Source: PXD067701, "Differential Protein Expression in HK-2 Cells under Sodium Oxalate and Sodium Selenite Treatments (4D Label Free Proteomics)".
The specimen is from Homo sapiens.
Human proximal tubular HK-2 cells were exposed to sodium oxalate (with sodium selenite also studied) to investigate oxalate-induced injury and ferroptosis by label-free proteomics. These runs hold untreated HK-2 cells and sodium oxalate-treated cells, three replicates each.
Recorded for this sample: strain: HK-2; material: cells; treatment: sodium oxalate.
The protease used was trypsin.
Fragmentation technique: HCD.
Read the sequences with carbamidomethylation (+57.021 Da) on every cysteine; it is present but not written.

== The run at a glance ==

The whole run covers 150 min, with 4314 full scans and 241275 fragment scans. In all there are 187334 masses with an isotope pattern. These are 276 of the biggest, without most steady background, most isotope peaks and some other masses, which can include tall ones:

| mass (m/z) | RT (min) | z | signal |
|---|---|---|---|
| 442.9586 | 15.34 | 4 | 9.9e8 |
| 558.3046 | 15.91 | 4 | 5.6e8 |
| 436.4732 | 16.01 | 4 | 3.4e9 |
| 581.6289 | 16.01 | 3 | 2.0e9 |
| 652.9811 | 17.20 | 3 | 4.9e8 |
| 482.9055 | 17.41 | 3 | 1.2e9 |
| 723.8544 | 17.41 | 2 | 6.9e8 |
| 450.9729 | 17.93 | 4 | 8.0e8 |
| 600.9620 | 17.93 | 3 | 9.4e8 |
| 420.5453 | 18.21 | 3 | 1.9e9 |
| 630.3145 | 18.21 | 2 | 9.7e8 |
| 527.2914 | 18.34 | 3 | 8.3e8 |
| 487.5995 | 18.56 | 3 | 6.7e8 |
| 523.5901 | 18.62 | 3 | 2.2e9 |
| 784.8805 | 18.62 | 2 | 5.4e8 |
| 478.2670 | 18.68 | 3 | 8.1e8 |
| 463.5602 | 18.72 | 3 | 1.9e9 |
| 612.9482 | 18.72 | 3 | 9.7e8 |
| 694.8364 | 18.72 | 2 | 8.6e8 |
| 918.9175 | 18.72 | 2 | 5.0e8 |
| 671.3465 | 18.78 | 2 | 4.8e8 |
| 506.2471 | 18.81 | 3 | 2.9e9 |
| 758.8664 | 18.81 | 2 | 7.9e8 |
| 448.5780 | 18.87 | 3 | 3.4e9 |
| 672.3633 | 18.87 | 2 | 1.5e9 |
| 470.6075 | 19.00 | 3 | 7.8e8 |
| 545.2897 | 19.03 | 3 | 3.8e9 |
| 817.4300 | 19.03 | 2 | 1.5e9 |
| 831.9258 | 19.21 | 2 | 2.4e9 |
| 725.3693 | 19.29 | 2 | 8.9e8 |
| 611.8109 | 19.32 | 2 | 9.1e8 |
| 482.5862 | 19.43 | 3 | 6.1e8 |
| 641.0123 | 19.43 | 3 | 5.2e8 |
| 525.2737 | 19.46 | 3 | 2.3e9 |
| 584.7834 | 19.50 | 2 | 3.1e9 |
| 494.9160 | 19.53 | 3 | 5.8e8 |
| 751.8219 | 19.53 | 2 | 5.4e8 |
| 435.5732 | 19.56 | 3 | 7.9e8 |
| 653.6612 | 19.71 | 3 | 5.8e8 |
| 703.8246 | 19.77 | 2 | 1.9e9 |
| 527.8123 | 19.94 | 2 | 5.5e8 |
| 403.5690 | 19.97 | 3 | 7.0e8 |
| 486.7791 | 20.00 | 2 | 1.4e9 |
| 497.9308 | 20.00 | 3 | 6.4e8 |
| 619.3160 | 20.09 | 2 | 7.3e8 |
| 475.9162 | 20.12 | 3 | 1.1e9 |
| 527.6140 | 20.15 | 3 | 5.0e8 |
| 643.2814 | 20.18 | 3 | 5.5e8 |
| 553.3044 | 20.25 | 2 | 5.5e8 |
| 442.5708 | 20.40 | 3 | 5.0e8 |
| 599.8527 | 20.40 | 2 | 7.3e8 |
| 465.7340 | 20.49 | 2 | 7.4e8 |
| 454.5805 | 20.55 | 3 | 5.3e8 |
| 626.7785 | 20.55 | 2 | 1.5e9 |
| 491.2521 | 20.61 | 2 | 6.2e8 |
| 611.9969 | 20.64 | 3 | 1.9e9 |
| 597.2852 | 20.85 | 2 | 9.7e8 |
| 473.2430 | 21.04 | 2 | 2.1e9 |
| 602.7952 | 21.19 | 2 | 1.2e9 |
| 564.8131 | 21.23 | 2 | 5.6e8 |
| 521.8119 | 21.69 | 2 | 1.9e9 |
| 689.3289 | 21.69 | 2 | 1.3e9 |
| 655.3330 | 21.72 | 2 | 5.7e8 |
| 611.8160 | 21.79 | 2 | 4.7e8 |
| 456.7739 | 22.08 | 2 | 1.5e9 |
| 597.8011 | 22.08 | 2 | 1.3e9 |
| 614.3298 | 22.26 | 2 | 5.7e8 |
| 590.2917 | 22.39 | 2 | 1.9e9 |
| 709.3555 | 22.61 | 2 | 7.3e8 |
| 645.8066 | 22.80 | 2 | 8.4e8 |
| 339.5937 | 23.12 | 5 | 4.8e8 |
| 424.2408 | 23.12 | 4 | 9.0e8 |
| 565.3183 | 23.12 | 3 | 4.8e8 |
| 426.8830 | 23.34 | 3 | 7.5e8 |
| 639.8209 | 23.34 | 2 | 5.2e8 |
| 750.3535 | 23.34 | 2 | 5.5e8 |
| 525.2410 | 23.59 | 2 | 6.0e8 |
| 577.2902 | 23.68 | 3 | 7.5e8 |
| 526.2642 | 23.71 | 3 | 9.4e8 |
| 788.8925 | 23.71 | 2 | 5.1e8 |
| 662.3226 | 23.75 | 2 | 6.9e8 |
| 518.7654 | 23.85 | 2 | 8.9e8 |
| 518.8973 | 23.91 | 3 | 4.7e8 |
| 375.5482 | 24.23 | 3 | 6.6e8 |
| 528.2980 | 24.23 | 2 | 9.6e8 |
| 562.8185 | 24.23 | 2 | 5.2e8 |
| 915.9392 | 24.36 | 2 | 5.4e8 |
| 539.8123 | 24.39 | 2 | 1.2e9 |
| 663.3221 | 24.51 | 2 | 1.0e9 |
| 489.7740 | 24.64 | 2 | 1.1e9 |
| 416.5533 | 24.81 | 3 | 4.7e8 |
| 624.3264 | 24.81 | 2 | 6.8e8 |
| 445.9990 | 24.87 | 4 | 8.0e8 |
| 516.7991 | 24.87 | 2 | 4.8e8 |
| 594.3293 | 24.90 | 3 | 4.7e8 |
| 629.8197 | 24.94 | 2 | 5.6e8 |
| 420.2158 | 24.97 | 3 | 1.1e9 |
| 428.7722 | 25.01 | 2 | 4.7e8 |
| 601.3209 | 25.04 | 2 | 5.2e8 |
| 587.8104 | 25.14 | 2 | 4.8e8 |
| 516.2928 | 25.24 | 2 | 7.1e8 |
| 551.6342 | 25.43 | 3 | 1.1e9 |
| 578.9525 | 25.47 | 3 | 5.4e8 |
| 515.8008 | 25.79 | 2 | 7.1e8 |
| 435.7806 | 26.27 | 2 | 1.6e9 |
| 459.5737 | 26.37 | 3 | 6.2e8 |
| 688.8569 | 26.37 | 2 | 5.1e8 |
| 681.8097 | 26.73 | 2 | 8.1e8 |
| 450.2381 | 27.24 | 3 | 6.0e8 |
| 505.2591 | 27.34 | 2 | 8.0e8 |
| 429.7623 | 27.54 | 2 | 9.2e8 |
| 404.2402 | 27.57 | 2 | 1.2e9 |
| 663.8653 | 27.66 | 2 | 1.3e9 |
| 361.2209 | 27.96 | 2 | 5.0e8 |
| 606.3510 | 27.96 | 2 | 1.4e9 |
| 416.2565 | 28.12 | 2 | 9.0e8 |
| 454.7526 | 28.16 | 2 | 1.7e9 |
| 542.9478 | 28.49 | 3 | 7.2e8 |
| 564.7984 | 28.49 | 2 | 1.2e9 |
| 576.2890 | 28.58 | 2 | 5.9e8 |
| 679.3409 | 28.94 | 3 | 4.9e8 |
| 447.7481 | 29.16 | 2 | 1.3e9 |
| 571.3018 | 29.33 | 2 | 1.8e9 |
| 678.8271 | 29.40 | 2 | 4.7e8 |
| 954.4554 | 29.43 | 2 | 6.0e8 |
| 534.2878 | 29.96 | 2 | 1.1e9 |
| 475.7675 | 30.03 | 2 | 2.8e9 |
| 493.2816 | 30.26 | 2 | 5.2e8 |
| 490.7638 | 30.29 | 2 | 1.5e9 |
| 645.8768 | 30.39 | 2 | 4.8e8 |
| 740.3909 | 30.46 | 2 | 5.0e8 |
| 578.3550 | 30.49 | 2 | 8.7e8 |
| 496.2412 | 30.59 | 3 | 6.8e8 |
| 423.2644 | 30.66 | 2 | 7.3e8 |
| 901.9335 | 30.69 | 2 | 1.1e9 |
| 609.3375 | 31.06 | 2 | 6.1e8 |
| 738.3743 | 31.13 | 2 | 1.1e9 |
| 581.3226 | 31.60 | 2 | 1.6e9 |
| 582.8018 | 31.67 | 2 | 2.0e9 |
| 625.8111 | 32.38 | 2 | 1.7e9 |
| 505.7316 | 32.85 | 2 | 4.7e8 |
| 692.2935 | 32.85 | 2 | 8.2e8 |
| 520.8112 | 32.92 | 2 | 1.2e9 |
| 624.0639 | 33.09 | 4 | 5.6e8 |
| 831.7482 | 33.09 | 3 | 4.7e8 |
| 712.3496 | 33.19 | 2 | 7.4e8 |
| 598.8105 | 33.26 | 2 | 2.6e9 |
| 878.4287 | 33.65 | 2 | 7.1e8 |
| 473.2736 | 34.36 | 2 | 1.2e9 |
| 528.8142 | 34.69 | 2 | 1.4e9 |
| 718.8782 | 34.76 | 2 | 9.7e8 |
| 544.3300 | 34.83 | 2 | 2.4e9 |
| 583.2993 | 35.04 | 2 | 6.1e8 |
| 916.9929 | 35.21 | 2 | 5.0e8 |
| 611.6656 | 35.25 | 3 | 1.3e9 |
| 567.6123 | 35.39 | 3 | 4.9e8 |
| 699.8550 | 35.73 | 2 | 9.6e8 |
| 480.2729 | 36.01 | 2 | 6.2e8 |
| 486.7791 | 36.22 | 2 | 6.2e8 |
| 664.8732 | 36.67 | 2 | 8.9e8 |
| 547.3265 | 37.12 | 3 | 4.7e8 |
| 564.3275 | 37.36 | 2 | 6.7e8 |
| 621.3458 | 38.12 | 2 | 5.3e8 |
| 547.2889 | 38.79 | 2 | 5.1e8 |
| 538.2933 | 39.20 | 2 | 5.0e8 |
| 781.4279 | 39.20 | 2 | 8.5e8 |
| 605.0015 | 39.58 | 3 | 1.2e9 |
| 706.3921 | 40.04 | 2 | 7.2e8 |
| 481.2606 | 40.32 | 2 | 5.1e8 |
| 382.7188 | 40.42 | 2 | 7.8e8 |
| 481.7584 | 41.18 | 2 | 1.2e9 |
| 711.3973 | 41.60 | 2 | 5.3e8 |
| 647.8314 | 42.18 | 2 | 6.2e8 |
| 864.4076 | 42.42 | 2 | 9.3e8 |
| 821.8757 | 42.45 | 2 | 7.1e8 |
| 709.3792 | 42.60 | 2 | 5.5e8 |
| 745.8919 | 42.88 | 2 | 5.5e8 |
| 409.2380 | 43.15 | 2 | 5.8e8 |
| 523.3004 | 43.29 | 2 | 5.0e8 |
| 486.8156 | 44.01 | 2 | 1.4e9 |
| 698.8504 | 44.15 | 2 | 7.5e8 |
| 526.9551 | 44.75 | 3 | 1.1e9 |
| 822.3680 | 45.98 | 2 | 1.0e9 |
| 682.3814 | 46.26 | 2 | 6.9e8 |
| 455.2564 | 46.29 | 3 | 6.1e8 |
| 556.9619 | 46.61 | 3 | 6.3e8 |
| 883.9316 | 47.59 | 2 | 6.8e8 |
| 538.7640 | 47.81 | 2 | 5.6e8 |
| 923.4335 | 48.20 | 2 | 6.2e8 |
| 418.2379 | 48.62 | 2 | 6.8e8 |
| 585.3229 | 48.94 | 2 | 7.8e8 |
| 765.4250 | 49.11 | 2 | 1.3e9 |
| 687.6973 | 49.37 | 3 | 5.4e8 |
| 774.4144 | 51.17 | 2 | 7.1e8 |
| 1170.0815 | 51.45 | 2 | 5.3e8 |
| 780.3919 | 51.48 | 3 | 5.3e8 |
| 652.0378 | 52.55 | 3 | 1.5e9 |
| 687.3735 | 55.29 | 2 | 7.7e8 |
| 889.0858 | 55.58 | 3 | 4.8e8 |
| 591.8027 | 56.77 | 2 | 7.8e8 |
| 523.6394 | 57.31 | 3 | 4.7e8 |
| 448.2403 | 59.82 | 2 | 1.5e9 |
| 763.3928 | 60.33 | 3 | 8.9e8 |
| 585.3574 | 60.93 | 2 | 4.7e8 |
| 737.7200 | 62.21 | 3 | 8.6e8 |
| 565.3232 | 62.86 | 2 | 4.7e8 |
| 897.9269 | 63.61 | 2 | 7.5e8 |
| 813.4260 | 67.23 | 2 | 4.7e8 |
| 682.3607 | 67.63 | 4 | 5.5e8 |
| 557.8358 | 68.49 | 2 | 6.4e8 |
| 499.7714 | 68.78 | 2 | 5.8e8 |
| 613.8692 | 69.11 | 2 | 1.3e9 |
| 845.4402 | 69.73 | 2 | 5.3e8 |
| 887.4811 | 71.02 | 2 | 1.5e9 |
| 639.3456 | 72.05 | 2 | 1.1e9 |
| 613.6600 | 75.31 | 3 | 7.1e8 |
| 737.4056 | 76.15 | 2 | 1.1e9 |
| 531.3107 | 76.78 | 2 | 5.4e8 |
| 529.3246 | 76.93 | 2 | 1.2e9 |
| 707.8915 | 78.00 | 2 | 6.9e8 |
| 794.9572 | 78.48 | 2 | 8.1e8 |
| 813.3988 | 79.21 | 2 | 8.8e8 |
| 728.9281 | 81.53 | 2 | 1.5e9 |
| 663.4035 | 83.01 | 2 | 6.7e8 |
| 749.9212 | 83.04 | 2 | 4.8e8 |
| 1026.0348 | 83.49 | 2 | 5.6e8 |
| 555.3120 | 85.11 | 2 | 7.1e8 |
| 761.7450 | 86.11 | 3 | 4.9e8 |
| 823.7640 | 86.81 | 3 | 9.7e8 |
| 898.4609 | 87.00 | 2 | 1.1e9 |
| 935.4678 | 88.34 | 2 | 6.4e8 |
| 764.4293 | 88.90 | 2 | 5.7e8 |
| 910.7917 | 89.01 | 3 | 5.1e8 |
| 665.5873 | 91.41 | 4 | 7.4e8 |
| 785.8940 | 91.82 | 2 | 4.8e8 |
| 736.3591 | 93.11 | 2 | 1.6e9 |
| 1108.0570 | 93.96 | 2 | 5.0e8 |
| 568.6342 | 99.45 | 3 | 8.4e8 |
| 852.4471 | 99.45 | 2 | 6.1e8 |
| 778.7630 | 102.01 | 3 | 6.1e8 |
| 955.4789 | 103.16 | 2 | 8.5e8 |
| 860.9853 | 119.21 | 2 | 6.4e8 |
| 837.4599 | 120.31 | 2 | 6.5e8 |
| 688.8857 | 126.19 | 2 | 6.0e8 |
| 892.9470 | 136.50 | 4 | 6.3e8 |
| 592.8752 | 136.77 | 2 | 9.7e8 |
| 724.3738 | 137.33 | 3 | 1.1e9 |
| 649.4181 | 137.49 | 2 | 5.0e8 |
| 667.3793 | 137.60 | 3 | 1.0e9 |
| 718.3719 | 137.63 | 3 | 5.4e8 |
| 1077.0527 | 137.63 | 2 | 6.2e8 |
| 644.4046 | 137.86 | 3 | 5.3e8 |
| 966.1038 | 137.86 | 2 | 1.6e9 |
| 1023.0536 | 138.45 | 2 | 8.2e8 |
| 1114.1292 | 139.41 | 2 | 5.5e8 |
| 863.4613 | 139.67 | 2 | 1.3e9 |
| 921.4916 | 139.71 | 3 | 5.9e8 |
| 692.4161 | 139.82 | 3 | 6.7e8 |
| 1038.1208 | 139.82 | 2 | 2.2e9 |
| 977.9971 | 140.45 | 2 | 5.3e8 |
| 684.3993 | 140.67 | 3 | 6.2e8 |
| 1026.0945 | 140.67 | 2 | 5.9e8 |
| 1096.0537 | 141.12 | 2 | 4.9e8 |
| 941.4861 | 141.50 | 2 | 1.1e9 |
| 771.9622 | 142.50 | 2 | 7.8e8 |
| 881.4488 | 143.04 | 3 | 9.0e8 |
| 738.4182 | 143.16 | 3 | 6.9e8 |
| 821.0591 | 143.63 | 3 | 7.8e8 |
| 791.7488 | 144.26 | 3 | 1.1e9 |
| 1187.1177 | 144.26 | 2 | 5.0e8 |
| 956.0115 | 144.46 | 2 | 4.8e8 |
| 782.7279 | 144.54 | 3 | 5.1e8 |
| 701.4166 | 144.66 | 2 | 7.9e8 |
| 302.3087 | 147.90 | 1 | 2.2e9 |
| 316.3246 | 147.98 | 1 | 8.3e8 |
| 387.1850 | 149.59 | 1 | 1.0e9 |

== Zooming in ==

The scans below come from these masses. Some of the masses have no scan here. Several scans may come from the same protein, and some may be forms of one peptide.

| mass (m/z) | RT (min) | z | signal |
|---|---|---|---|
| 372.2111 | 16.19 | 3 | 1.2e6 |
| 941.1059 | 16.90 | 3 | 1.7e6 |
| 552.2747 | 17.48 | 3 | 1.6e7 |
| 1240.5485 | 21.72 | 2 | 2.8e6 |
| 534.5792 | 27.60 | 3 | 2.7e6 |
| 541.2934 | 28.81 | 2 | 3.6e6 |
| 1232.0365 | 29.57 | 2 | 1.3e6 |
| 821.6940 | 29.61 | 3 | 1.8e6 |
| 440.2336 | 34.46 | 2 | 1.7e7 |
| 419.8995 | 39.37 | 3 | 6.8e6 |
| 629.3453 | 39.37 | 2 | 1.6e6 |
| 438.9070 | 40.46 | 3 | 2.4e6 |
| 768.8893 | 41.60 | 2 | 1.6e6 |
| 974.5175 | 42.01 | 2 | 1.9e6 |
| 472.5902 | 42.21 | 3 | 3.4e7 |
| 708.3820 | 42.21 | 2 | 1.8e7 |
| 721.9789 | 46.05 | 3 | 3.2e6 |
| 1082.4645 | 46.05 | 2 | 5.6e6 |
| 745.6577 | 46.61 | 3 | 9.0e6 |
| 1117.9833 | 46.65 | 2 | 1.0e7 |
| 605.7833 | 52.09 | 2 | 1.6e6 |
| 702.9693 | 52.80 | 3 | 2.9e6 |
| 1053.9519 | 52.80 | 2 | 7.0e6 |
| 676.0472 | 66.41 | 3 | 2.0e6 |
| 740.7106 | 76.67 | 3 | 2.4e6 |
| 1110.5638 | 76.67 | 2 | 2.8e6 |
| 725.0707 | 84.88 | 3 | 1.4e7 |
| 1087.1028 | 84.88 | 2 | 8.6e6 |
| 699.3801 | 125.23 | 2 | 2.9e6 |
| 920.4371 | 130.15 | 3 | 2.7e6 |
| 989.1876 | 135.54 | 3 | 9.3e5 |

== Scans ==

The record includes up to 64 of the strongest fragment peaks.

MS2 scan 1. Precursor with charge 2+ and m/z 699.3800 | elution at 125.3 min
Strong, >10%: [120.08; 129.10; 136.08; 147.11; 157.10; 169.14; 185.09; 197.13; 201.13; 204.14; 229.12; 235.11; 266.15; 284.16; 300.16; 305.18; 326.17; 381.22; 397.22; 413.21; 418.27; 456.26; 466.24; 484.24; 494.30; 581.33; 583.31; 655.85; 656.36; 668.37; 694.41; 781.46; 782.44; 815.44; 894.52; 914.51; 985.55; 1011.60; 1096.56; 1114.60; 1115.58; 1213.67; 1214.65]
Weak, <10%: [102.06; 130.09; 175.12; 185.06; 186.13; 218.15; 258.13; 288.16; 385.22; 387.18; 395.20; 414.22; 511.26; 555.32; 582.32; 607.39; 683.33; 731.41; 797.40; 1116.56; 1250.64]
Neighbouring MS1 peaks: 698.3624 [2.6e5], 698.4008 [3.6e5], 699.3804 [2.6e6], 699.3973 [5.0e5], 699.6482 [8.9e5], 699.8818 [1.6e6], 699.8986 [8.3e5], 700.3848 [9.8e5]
Proposed peptide: SPVEAVFSYLTGK (99%)
Fragment matches:
147.11  y1
204.14  y2
305.18  y3
418.27  y4
581.33  y5
668.37  y6
815.44  y7
914.51  y8
985.55  y9
1114.60  y10
1213.67  y11
655.85  y12++
185.09  b2
284.16  b3
413.21  b4
484.24  b5
583.31  b6
129.10  y1-H2O
130.09  y1-NH3
288.16  y3-NH3
326.17  y6-NH3++
1096.56  y10-H2O
266.15  b3-H2O
395.20  b4-H2O
466.24  b5-H2O
157.10  a2
555.32  a6
169.14  int(PV-CO)
197.13  int(PV)
201.13  int(VE-CO)
229.12  int(VE)
235.11  int(FS)
300.16  int(VEA)
511.26  int(FSYL)
102.06  imm(E)
120.08  imm(F)
136.08  imm(Y)

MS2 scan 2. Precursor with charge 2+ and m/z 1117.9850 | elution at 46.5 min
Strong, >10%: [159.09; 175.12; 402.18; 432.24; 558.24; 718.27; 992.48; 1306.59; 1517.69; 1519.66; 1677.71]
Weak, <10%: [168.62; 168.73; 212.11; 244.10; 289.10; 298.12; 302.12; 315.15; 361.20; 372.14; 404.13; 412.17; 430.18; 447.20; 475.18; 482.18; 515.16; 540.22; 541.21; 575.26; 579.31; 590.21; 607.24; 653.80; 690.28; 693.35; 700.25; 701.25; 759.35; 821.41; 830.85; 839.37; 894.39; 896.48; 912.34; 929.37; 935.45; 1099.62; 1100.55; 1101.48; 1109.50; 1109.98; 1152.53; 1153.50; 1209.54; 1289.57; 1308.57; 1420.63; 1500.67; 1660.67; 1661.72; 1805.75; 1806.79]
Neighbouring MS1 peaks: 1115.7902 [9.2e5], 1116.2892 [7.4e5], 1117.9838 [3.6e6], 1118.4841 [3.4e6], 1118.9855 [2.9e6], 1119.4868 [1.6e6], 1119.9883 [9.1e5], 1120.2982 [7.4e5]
Proposed peptide: AGDWQCPNPGCGNQNFAWR (99%)
Fragment matches:
175.12  y1
361.20  y2
432.24  y3
579.31  y4
693.35  y5
821.41  y6
935.45  y7
992.48  y8
1209.54  y10
1306.59  y11
653.80  y11++
1420.63  y12
1517.69  y13
759.35  y13++
1677.71  y14
839.37  y14++
244.10  b3
430.18  b4
558.24  b5
718.27  b6
929.37  b8
1289.57  y11-NH3
1500.67  y13-NH3
830.85  y14-NH3++
412.17  b4-H2O
540.22  b5-H2O
541.21  b5-NH3
700.25  b6-H2O
701.25  b6-NH3
912.34  b8-NH3
402.18  a4
690.28  a6
212.11  int(PN)
289.10  int(QC)
302.12  int(DW)
315.15  int(WQ)
372.14  int(CPN)
475.18  int(WQC)
590.21  int(DWQC)
159.09  imm(W)

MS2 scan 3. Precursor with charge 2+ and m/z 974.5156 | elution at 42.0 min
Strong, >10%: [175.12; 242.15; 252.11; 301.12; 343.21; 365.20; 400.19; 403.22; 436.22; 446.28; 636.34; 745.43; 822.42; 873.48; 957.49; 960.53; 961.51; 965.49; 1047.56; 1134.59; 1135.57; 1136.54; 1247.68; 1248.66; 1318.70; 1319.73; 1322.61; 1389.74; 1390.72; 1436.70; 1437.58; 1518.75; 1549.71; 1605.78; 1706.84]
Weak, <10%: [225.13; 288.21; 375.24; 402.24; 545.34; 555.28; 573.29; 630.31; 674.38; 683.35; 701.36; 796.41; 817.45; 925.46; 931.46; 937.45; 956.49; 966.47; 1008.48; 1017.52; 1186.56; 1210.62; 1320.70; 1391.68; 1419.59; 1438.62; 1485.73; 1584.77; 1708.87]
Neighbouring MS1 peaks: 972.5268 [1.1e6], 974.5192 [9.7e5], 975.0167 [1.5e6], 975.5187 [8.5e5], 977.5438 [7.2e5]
Proposed peptide: LQTSEAALSSSQAEVASLR (99%)
Fragment matches:
175.12  y1
288.21  y2
375.24  y3
446.28  y4
545.34  y5
674.38  y6
745.43  y7
873.48  y8
960.53  y9
1047.56  y10
1134.59  y11
1247.68  y12
1318.70  y13
1389.74  y14
1518.75  y15
1605.78  y16
1706.84  y17
242.15  b2
343.21  b3
630.31  b6
701.36  b7
225.13  b2-NH3
683.35  b7-H2O
796.41  b8-H2O
1186.56  b12-NH3
1485.73  b15-NH3
965.49  precursor-H2O++

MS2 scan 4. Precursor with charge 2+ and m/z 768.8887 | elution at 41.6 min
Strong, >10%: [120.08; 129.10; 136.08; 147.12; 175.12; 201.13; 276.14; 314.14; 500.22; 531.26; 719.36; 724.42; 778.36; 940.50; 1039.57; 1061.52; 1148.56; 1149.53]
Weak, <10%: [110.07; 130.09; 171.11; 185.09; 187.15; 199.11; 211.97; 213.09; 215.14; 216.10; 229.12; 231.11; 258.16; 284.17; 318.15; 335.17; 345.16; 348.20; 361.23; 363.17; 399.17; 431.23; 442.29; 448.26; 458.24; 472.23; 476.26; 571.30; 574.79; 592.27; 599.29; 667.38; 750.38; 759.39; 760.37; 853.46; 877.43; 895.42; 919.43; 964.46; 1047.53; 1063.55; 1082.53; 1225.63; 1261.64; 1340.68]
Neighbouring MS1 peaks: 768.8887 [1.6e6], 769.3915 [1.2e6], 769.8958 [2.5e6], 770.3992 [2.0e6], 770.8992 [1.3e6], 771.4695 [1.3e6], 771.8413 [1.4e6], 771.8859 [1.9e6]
Proposed peptide: GAFLSPSVSVQECR (99%)
Fragment matches:
175.12  y1
778.36  y6
877.43  y7
964.46  y8
1061.52  y9
531.26  y9++
1148.56  y10
574.79  y10++
1261.64  y11
276.14  b3
476.26  b5
458.24  b5-H2O
760.37  precursor-NH3++
185.09  int(SP)
201.13  int(LS)
284.17  int(PSV)
120.08  imm(F)

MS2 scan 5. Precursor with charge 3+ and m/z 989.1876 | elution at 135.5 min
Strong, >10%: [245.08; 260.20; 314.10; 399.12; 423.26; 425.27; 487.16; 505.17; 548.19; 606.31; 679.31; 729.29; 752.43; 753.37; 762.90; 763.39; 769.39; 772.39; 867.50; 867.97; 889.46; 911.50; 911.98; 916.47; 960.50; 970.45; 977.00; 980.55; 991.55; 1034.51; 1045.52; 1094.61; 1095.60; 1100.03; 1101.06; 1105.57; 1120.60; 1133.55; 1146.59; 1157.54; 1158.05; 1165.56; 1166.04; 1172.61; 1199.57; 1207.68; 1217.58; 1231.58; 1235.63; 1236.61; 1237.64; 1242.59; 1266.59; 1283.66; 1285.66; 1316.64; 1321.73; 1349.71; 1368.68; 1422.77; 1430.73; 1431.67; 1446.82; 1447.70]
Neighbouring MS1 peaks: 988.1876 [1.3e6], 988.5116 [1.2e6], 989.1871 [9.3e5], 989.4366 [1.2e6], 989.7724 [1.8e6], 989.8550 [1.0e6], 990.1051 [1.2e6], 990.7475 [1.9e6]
Proposed peptide: KGYGSIYFEGDVNLTNLNLDDIVHIR (90%)
Fragment matches:
425.27  y3
980.55  y8
1094.61  y9
1207.68  y10
1321.73  y11
1422.77  y12
769.39  b7
916.47  b8
1316.64  b12

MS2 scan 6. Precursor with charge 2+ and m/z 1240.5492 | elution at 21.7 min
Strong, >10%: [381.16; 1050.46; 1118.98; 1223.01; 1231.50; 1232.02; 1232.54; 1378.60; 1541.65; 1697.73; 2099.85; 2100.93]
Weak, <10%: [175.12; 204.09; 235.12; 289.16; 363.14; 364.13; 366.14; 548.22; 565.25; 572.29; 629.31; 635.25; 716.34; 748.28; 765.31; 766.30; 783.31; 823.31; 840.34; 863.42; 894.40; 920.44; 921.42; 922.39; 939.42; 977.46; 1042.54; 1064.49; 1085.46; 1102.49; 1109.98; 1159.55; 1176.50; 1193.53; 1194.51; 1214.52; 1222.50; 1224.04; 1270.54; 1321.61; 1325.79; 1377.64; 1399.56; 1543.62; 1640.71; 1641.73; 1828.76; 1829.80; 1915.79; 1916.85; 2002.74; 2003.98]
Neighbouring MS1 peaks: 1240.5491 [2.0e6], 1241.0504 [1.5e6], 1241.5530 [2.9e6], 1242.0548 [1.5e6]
Proposed peptide: QDHPSSMGVYGQESGGFSGPGENR (99%)
Fragment matches:
175.12  y1
289.16  y2
572.29  y5
629.31  y6
716.34  y7
863.42  y8
920.44  y9
977.46  y10
1064.49  y11
1193.53  y12
1321.61  y13
1378.60  y14
1541.65  y15
1640.71  y16
1697.73  y17
1828.76  y18
1915.79  y19
1050.46  y21++
1118.98  y22++
1176.50  y23++
381.16  b3
565.25  b5
783.31  b7
840.34  b8
939.42  b9
1102.49  b10
1109.98  y22-H2O++
363.14  b3-H2O
364.13  b3-NH3
548.22  b5-NH3
635.25  b6-NH3
765.31  b7-H2O
766.30  b7-NH3
823.31  b8-NH3
922.39  b9-NH3
1085.46  b10-NH3
1270.54  b12-NH3
1399.56  b13-NH3
1543.62  b15-NH3
1231.50  precursor-H2O++
1232.02  precursor-NH3++
235.12  int(HP)

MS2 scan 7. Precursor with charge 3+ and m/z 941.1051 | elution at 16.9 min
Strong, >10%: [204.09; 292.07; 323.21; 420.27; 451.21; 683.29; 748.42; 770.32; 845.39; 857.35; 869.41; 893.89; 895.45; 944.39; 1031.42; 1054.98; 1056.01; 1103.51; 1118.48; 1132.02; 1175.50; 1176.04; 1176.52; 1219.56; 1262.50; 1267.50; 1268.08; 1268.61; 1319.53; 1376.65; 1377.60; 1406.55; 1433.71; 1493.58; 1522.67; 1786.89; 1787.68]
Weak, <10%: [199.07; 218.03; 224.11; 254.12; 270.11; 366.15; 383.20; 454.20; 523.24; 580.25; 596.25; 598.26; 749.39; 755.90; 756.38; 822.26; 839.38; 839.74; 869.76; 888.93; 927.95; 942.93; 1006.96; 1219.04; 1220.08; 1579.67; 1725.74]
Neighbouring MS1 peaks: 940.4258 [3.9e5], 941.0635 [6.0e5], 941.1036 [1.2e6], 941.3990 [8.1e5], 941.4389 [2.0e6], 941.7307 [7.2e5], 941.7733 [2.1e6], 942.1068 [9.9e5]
Proposed peptide: ESAPSSGPPPKPPVSSGSGSSSSSSSCSSR (90%)
Fragment matches:
596.25  y5
683.29  y6
770.32  y7
857.35  y8
944.39  y9
1031.42  y10
1262.50  y13
1319.53  y14
1406.55  y15
1493.58  y16
893.89  y19++
1054.98  y22++
1103.51  y23++
1132.02  y24++
1219.04  y26++
845.39  y27+++
199.07  b2-H2O
270.11  b3-H2O
454.20  b5-H2O
598.26  b7-H2O
323.21  int(PPK)
420.27  int(PPPK)

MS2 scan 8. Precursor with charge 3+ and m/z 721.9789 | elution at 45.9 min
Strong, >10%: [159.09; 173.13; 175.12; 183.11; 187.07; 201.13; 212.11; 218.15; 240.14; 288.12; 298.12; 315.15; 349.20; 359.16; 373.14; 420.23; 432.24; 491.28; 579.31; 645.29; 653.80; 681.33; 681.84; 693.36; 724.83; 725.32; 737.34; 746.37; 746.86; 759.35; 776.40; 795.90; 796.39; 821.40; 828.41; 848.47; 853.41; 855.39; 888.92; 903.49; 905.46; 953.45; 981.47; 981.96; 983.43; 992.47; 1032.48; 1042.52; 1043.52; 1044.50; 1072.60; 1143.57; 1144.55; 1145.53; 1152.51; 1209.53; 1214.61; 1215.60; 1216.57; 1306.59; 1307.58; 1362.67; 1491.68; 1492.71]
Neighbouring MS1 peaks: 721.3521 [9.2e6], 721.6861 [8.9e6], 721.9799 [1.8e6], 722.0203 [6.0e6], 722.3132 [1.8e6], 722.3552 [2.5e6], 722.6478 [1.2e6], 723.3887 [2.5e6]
Against scan 2, the neutral mass is about 71.04 Da lighter. The peaks in common include scan 2's y4, y5, y6, y8, y10, y11, y11++ and y13++.
Proposed peptide: GDWQCPNPGCGNQNFAWR (99%)
Fragment matches:
175.12  y1
432.24  y3
579.31  y4
693.36  y5
821.40  y6
992.47  y8
1152.51  y9
1209.53  y10
1306.59  y11
653.80  y11++
759.35  y13++
645.29  y11-NH3++
159.09  imm(W)

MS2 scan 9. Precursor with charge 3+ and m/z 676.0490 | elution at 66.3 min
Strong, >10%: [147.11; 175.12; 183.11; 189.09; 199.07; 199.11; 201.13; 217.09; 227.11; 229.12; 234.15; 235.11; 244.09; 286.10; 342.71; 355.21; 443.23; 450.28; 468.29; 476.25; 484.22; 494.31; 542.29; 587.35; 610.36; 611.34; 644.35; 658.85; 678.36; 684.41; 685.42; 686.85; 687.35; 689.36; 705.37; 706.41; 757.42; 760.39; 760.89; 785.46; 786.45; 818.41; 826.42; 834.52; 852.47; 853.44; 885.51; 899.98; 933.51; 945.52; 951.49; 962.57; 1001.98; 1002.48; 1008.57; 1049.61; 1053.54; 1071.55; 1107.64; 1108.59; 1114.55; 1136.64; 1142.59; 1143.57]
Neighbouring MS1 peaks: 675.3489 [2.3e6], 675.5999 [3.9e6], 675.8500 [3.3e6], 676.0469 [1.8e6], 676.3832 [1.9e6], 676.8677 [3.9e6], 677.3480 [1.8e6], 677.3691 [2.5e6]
Proposed peptide: LPGYVGGIQEGAVTPAGVVNK (75%); none of these (25%)
Fragment matches:
147.11  y1
587.35  y6
684.41  y7
342.71  y7++
785.46  y8
644.35  b7
757.42  b8
1071.55  b11
1142.59  b12
899.98  y19-NH3++
1053.54  b11-H2O

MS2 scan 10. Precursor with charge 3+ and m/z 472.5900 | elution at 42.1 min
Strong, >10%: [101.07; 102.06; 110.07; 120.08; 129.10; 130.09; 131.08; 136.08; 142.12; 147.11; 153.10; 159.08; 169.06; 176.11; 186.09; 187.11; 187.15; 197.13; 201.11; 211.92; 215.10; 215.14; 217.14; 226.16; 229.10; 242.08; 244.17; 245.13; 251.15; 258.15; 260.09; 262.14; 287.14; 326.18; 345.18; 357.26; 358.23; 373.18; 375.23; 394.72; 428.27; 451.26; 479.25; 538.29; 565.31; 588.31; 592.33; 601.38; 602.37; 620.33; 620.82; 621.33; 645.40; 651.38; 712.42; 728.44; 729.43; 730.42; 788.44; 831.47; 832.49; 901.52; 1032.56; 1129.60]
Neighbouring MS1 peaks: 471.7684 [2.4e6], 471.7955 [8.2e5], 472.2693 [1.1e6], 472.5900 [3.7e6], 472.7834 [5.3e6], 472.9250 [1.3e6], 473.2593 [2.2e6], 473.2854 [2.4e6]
Proposed peptide: TGQPMIHIYLDK (99%)
Fragment matches:
147.11  y1
262.14  y2
375.23  y3
538.29  y4
651.38  y5
788.44  y6
394.72  y6++
901.52  y7
451.26  y7++
1032.56  y8
565.31  y9++
159.08  b2
287.14  b3
129.10  y1-H2O
130.09  y1-NH3
620.33  y10-H2O++
620.82  y10-NH3++
131.08  a2
479.25  int(PMIH)
592.33  int(PMIHI)
101.07  imm(Q)
110.07  imm(H)
136.08  imm(Y)

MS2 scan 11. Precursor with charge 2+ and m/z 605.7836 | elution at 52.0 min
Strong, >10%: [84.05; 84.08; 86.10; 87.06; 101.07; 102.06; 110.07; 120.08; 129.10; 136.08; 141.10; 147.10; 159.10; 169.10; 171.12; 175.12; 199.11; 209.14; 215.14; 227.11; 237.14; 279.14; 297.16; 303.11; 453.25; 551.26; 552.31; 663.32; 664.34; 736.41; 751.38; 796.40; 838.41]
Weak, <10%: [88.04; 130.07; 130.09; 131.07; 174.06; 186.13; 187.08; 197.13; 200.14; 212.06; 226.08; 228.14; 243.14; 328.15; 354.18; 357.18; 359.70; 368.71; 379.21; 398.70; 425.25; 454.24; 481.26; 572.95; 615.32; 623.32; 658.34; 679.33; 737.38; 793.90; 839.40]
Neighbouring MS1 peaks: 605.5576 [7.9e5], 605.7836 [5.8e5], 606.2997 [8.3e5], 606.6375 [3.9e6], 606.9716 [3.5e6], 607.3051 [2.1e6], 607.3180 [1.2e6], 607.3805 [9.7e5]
Proposed peptide: DAWSSLGDMTK (90%)
Fragment matches:
379.21  y3
551.26  y5
664.34  y6
751.38  y7
838.41  y8
187.08  b2
129.10  y1-H2O
130.09  y1-NH3
88.04  a1
84.08  imm(K-NH3)
86.10  imm(L/I)
159.10  imm(W)

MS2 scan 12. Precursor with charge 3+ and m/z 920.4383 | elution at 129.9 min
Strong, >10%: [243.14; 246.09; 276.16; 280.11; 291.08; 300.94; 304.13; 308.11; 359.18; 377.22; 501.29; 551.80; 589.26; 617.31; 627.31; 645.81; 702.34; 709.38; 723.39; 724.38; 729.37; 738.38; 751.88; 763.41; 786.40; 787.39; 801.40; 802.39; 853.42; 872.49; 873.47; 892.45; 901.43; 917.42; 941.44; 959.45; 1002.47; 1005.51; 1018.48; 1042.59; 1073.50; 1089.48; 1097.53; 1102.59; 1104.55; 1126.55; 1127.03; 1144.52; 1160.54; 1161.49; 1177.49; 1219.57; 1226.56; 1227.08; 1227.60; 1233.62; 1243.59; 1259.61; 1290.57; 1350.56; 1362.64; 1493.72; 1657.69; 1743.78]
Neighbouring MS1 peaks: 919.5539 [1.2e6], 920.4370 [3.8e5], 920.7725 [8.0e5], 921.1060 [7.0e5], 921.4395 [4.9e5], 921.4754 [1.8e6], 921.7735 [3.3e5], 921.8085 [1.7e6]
Proposed peptide: FCSINSGLHSYMEMPLECILTEK (90%)
Fragment matches:
763.41  y6
892.45  y7
1102.59  y9
551.80  y9++
1233.62  y10
617.31  y10++
1362.64  y11
1493.72  y12
1743.78  y14
1126.55  y19++
1226.56  y21++
308.11  b2
1657.69  b14
280.11  a2

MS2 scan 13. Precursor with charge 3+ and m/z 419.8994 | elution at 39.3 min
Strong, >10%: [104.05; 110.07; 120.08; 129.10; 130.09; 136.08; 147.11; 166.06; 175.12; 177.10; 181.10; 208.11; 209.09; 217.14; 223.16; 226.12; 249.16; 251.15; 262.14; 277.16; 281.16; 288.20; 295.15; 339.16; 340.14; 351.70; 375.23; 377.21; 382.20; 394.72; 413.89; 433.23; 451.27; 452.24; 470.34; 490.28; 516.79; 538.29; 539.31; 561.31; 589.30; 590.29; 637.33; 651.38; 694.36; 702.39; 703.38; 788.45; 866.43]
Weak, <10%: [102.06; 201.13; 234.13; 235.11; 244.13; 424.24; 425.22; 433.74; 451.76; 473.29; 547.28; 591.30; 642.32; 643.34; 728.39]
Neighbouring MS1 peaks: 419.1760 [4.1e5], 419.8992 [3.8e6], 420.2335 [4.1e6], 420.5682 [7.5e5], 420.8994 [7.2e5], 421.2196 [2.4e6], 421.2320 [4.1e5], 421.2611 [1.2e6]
Compared with scan 10, this peptide measures about 158.07 Da lighter. The peaks in common include that scan's y1, y2, y3, y4, y5, y6, y6++ and y7++.
Proposed peptide: QPMIHIYLDK (99%)
Fragment matches:
147.11  y1
262.14  y2
375.23  y3
538.29  y4
651.38  y5
788.45  y6
394.72  y6++
451.27  y7++
516.79  y8++
226.12  b2
129.10  y1-H2O
130.09  y1-NH3
244.13  y2-H2O
208.11  b2-H2O
209.09  b2-NH3
339.16  b3-H2O
340.14  b3-NH3
452.24  b4-H2O
589.30  b5-H2O
590.29  b5-NH3
295.15  b5-H2O++
702.39  b6-H2O
351.70  b6-H2O++
866.43  b7-NH3
433.23  b7-H2O++
547.28  b9-H2O++
413.89  precursor-H2O+++
223.16  int(IH-CO)
249.16  int(IY-CO)
251.15  int(IH)
277.16  int(IY)
382.20  int(MIH)
104.05  imm(M)
110.07  imm(H)
136.08  imm(Y)

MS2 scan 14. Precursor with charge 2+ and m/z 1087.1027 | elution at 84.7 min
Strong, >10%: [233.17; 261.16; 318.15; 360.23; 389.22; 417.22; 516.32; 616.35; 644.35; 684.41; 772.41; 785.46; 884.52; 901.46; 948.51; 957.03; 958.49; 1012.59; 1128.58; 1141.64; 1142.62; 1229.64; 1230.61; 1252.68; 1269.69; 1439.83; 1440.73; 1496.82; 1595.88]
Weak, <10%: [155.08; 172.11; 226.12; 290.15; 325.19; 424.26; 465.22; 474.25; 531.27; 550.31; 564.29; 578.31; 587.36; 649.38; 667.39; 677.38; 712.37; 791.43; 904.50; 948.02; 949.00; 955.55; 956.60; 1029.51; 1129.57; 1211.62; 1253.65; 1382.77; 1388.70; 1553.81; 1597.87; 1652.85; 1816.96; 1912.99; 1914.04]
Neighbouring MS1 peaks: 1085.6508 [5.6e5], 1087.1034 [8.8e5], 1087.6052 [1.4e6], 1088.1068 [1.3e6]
Proposed peptide: FLPGYVGGIQEGAVTPAGVVNK (99%)
Fragment matches:
360.23  y3
516.32  y5
587.36  y6
684.41  y7
785.46  y8
884.52  y9
955.55  y10
1012.59  y11
1141.64  y12
1269.69  y13
1382.77  y14
1496.82  y16
1595.88  y17
957.03  y20++
261.16  b2
578.31  b5
677.38  b6
791.43  b8
904.50  b9
1388.70  b14
1912.99  b20
667.39  y7-NH3
1252.68  y13-NH3
948.02  y20-H2O++
948.51  y20-NH3++
233.17  a2
550.31  a5
155.08  int(PG)
226.12  int(PAG)
318.15  int(PGY)
325.19  int(PAGV)
417.22  int(PGYV)

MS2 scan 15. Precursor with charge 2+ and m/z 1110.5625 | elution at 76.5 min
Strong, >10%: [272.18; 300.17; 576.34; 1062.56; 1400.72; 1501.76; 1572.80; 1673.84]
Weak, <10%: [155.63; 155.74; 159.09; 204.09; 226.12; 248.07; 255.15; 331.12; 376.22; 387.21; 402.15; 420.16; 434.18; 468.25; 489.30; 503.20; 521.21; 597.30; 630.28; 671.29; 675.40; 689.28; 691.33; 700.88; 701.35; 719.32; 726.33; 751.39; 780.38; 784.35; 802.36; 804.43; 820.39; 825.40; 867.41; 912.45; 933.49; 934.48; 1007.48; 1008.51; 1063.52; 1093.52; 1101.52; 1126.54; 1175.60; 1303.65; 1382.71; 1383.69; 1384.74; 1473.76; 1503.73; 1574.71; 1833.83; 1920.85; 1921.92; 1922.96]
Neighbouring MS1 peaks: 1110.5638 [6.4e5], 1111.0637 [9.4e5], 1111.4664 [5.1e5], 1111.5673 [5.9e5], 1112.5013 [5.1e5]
Proposed peptide: WLSCTATPQIEEEVSLTQK (99%)
Fragment matches:
376.22  y3
489.30  y4
576.34  y5
675.40  y6
933.49  y8
1175.60  y10
1303.65  y11
1400.72  y12
700.88  y12++
1501.76  y13
751.39  y13++
1572.80  y14
1673.84  y15
300.17  b2
387.21  b3
719.32  b6
1382.71  y12-H2O
1383.69  y12-NH3
1008.51  y18-H2O++
630.28  b5-H2O
802.36  b7-H2O
272.18  a2
1101.52  precursor-H2O++
726.33  int(PQIEEE)
159.09  imm(W)

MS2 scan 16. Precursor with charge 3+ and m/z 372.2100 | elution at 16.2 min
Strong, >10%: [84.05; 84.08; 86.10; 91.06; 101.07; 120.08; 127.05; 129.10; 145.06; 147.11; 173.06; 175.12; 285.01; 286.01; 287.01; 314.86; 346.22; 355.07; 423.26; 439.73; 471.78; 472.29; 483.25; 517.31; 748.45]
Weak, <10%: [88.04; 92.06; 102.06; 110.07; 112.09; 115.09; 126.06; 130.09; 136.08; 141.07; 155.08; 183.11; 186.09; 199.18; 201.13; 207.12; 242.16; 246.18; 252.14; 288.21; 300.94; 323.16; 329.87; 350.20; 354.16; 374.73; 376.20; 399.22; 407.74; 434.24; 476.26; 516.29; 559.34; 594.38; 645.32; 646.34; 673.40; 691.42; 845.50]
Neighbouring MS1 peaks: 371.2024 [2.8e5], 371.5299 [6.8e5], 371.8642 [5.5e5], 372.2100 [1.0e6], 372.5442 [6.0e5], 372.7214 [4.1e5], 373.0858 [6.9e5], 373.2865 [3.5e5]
Proposed peptide: GDPPGPPRPPK (99%)
Fragment matches:
147.11  y1
594.38  y5
691.42  y6
346.22  y6++
748.45  y7
374.73  y7++
845.50  y8
423.26  y8++
471.78  y9++
314.86  y9+++
173.06  b2
129.10  y1-H2O
130.09  y1-NH3
145.06  a2
84.08  imm(K-NH3)
88.04  imm(D)
112.09  imm(R-NH3)

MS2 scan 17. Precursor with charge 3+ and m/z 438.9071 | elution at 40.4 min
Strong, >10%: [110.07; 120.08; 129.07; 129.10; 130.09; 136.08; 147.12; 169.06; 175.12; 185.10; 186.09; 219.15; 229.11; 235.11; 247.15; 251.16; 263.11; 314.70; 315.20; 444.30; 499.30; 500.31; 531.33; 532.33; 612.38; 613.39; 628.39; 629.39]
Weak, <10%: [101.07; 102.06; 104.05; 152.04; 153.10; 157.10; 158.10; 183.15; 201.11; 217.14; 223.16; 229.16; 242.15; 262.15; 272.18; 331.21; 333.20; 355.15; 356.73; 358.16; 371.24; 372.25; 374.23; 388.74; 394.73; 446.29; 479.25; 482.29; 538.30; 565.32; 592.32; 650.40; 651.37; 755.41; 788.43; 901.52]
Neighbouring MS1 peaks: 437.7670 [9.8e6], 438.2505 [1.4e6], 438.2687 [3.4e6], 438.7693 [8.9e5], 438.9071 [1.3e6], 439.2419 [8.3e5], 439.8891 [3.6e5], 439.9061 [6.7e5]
Relative to scan 13, this peptide measures about 57.02 Da heavier. Shared peaks include that scan's y1, y2, y4 and y6++.
Proposed peptide: GQPMIHIYLDK (90%)
Fragment matches:
147.12  y1
262.15  y2
538.30  y4
394.73  y6++
901.52  y7
565.32  y9++
186.09  b2
129.10  y1-H2O
130.09  y1-NH3
169.06  b2-NH3
158.10  a2
101.07  imm(Q)
104.05  imm(M)
110.07  imm(H)
136.08  imm(Y)

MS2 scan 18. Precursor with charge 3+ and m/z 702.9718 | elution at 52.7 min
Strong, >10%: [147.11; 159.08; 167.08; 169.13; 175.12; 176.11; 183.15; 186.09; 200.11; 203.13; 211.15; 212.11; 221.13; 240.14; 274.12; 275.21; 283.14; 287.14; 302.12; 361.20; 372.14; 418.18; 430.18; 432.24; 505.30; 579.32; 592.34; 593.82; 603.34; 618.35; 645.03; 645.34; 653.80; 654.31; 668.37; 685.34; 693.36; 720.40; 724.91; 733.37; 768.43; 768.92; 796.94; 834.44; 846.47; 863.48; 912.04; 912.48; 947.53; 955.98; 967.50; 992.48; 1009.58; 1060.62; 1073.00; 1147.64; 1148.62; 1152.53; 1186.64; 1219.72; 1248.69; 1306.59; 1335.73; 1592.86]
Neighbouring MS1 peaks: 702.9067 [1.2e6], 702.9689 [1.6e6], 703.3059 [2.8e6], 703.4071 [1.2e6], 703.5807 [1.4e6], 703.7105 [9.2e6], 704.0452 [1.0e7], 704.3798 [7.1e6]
Compared with scan 8, this peptide measures about 57.02 Da lighter. Shared peaks include scan 8's y1, y3, y5, y8, y11 and y11++.
Proposed peptide: DWQCPNPGCGNQNFAWR (90%)
Fragment matches:
175.12  y1
361.20  y2
432.24  y3
693.36  y5
992.48  y8
1306.59  y11
653.80  y11++
302.12  b2
430.18  b3
274.12  a2

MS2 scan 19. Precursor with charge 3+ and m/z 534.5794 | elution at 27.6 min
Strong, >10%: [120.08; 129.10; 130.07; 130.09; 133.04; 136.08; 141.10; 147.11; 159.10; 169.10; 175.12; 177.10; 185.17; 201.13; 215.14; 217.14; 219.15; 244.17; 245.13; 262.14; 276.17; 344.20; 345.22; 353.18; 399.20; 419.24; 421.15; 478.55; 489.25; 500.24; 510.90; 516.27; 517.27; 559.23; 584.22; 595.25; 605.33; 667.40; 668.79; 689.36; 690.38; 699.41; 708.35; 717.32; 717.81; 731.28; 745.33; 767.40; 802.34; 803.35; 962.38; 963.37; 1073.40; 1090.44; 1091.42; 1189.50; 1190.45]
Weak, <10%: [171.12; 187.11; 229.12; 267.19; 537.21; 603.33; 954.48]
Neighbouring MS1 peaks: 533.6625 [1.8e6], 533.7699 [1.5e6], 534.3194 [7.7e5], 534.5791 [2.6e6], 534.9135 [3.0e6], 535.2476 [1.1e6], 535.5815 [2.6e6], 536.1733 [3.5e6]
Proposed peptide: APPFVQCGWCHDK (99%)
Fragment matches:
262.14  y2
399.20  y3
559.23  y4
802.34  y6
962.38  y7
1090.44  y8
1189.50  y9
595.25  y9++
668.79  y10++
717.32  y11++
478.55  y11+++
510.90  y12+++
169.10  b2
129.10  y1-H2O
130.09  y1-NH3
1073.40  y8-NH3
537.21  y8-NH3++
141.10  a2
344.20  int(PFV)
120.08  imm(F)
133.04  imm(C(cam))
159.10  imm(W)

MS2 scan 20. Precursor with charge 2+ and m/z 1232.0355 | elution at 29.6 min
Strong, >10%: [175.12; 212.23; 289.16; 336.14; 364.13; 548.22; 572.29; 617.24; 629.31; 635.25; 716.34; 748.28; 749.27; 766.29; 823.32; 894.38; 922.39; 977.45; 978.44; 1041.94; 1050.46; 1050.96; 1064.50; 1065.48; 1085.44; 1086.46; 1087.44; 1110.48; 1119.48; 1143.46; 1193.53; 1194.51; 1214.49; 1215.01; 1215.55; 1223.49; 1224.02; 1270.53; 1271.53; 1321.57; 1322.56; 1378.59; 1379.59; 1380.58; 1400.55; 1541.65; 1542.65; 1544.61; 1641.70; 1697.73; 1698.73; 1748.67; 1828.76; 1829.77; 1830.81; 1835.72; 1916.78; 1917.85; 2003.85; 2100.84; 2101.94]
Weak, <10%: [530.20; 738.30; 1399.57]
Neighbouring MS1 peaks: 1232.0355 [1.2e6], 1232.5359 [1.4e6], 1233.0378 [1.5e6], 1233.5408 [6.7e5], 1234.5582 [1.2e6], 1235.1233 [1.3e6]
Against scan 6, the neutral mass is about 17.03 Da lighter. The peaks in common include scan 6's y10, y11, y12, y14, y15, y17, y18 and y21++. Moved by the same mass: that scan's b3 to 364.13, b5 to 548.22, b7 to 766.29, b8 to 823.32, b9 to 922.39.
Proposed peptide: (pyro)-QDHPSSMGVYGQESGGFSGPGENR (99%)
Fragment matches:
175.12  y1
289.16  y2
572.29  y5
629.31  y6
716.34  y7
977.45  y10
1064.50  y11
1193.53  y12
1321.57  y13
1378.59  y14
1541.65  y15
1697.73  y17
1828.76  y18
1050.46  y21++
364.13  b3
548.22  b5
635.25  b6
766.29  b7
823.32  b8
922.39  b9
1085.44  b10
1270.53  b12
1399.57  b13
1041.94  y21-NH3++
1110.48  y22-NH3++
530.20  b5-H2O
617.24  b6-H2O
748.28  b7-H2O
749.27  b7-NH3
336.14  a3
738.30  a7
894.38  a9
1223.49  precursor-NH3++
1271.53  b12 13C
1322.56  y13 13C
1379.59  y14 13C
1542.65  y15 13C

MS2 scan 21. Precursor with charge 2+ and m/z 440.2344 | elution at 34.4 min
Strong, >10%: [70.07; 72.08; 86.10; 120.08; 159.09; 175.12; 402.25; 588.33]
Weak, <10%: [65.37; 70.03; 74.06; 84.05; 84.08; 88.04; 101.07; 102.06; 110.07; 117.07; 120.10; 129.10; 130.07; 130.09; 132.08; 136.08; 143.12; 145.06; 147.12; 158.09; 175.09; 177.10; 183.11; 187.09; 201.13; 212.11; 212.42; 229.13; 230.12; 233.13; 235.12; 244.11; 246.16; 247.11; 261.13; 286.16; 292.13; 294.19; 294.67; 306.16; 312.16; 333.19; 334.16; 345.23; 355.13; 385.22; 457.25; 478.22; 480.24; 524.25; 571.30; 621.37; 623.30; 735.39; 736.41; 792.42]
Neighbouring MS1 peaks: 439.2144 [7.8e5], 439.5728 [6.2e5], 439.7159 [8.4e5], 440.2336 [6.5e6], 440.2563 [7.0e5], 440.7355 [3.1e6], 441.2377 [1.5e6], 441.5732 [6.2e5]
Proposed peptide: SGFWGVAR (99%)
Fragment matches:
175.12  y1
246.16  y2
345.23  y3
402.25  y4
588.33  y5
294.67  y5++
735.39  y6
792.42  y7
145.06  b2
292.13  b3
478.22  b4
158.09  y1-NH3
229.13  y2-NH3
385.22  y4-NH3
571.30  y5-NH3
286.16  y5-NH3++
117.07  a2
244.11  int(WG)
306.16  int(FW-CO)
334.16  int(FW)
72.08  imm(V)
120.08  imm(F)
159.09  imm(W)

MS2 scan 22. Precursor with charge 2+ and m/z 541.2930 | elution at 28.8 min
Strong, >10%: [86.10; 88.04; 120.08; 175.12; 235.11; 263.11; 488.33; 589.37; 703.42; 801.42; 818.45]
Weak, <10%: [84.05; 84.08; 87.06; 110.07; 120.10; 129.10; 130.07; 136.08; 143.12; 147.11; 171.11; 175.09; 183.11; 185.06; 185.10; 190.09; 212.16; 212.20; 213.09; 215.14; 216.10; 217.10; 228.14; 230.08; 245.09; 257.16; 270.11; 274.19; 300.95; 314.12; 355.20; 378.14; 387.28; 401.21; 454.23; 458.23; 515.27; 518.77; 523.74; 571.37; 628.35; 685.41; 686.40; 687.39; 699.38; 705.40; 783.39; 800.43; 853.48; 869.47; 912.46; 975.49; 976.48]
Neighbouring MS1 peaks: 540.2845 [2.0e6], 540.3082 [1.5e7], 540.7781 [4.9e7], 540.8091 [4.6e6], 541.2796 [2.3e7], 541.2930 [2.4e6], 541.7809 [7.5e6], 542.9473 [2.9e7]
Proposed peptide: DPGLALGPGER (65%); none of these (35%)
Fragment matches:
175.12  y1
458.23  y4
515.27  y5
628.35  y6
699.38  y7
869.47  y9
213.09  b2
270.11  b3
454.23  b5
88.04  a1
185.10  a2
84.05  imm(E-H2O)
86.10  imm(L/I)

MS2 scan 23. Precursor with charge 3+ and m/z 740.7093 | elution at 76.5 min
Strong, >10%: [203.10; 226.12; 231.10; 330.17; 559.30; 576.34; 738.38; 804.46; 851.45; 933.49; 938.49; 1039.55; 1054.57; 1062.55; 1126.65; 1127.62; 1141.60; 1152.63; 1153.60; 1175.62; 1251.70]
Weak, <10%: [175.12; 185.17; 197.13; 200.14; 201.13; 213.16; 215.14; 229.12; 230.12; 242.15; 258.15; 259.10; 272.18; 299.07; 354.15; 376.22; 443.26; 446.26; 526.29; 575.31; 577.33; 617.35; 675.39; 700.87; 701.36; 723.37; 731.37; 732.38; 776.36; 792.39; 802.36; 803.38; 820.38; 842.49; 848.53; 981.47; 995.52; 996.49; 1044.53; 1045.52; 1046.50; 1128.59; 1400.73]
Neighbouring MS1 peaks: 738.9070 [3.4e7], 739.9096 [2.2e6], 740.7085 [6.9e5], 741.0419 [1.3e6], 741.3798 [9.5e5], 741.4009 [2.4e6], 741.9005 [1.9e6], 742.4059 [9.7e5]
The same neutral mass as scan 15, in a different charge state and at about the same time. The peaks in common include that scan's y3, y5, y6, y8, y10, y12 and y12++.
Proposed peptide: WLSCTATPQIEEEVSLTQK (90%)
Fragment matches:
376.22  y3
576.34  y5
675.39  y6
804.46  y7
933.49  y8
1062.55  y9
1175.62  y10
1400.73  y12
700.87  y12++
820.38  b7
258.15  y2-NH3
559.30  y5-NH3
1044.53  y9-H2O
1045.52  y9-NH3
802.36  b7-H2O
272.18  a2

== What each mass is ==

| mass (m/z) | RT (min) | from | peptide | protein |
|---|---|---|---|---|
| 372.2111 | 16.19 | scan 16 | GDPPGPPRPPK | SCAF1 |
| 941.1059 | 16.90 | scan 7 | ESAPSSGPPPKPPVSSGSGSSSSSSSCSSR | SCAF1 |
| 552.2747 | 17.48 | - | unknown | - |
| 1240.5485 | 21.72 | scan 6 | QDHPSSMGVYGQESGGFSGPGENR | EWSR1 |
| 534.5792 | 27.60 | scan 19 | APPFVQCGWCHDK | MET |
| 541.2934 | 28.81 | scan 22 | DPGLALGPGER (uncertain) | KIFC1, if the peptide is right |
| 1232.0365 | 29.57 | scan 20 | (pyro)-QDHPSSMGVYGQESGGFSGPGENR | EWSR1 |
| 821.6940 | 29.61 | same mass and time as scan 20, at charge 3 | (pyro)-QDHPSSMGVYGQESGGFSGPGENR | EWSR1 |
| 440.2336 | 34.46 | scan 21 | SGFWGVAR | DHCR7 |
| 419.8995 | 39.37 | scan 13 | QPMIHIYLDK | EWSR1 |
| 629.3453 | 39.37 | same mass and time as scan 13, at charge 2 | QPMIHIYLDK | EWSR1 |
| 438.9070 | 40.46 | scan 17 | GQPMIHIYLDK | EWSR1 |
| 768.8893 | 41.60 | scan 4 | GAFLSPSVSVQECR | NUP98 |
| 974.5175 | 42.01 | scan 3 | LQTSEAALSSSQAEVASLR | KIFC1 |
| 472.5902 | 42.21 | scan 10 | TGQPMIHIYLDK | EWSR1 |
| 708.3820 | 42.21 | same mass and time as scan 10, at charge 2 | TGQPMIHIYLDK | EWSR1 |
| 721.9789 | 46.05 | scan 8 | GDWQCPNPGCGNQNFAWR | EWSR1 |
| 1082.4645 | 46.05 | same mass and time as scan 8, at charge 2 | GDWQCPNPGCGNQNFAWR | EWSR1 |
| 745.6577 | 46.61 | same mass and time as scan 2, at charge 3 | AGDWQCPNPGCGNQNFAWR | EWSR1 |
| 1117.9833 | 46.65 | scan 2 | AGDWQCPNPGCGNQNFAWR | EWSR1 |
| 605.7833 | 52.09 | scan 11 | DAWSSLGDMTK | ACBD5 (or a close relative) |
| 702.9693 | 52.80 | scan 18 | DWQCPNPGCGNQNFAWR | EWSR1 |
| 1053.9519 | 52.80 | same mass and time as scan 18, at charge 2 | DWQCPNPGCGNQNFAWR | EWSR1 |
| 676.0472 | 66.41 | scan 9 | LPGYVGGIQEGAVTPAGVVNK (uncertain) | DHCR7, if the peptide is right |
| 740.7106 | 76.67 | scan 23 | WLSCTATPQIEEEVSLTQK | NUP98 |
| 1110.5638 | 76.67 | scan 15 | WLSCTATPQIEEEVSLTQK | NUP98 |
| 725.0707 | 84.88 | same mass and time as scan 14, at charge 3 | FLPGYVGGIQEGAVTPAGVVNK | DHCR7 |
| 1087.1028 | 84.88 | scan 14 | FLPGYVGGIQEGAVTPAGVVNK | DHCR7 |
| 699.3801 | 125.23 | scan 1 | SPVEAVFSYLTGK | NUP98 |
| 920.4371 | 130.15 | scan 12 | FCSINSGLHSYMEMPLECILTEK | MET |
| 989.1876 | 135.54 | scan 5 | KGYGSIYFEGDVNLTNLNLDDIVHIR | NUP98 |

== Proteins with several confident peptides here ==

- Scans 1, 4, 5, 15 and 23: 4 peptides of Nuclear pore complex protein Nup98-Nup96 (NUP98, P52948). These scans cover residues 770-795, 1056-1069, 1309-1327 and 1329-1341 of its 1817 residues.
- Scans 2, 6, 8, 10, 13, 17, 18 and 20: 7 peptides of RNA-binding protein EWS (EWSR1, Q01844). These scans cover residues 269-292, 393-404 and 519-537 of its 656 residues.
- Scans 7 and 16: 2 peptides of Splicing factor, arginine/serine-rich 19 (SCAF1, Q9H7N4). These scans cover residues 800-829 and 1285-1295 of its 1312 residues.
- Scans 12 and 19: 2 peptides of Hepatocyte growth factor receptor (MET, P08581). These scans cover residues 281-303 and 532-544 of its 1390 residues.
- Scans 14 and 21: 2 peptides of 7-dehydrocholesterol reductase (DHCR7, Q9UBM7). These scans cover residues 121-142 and 397-404 of its 475 residues. Scan 9 may belong here too.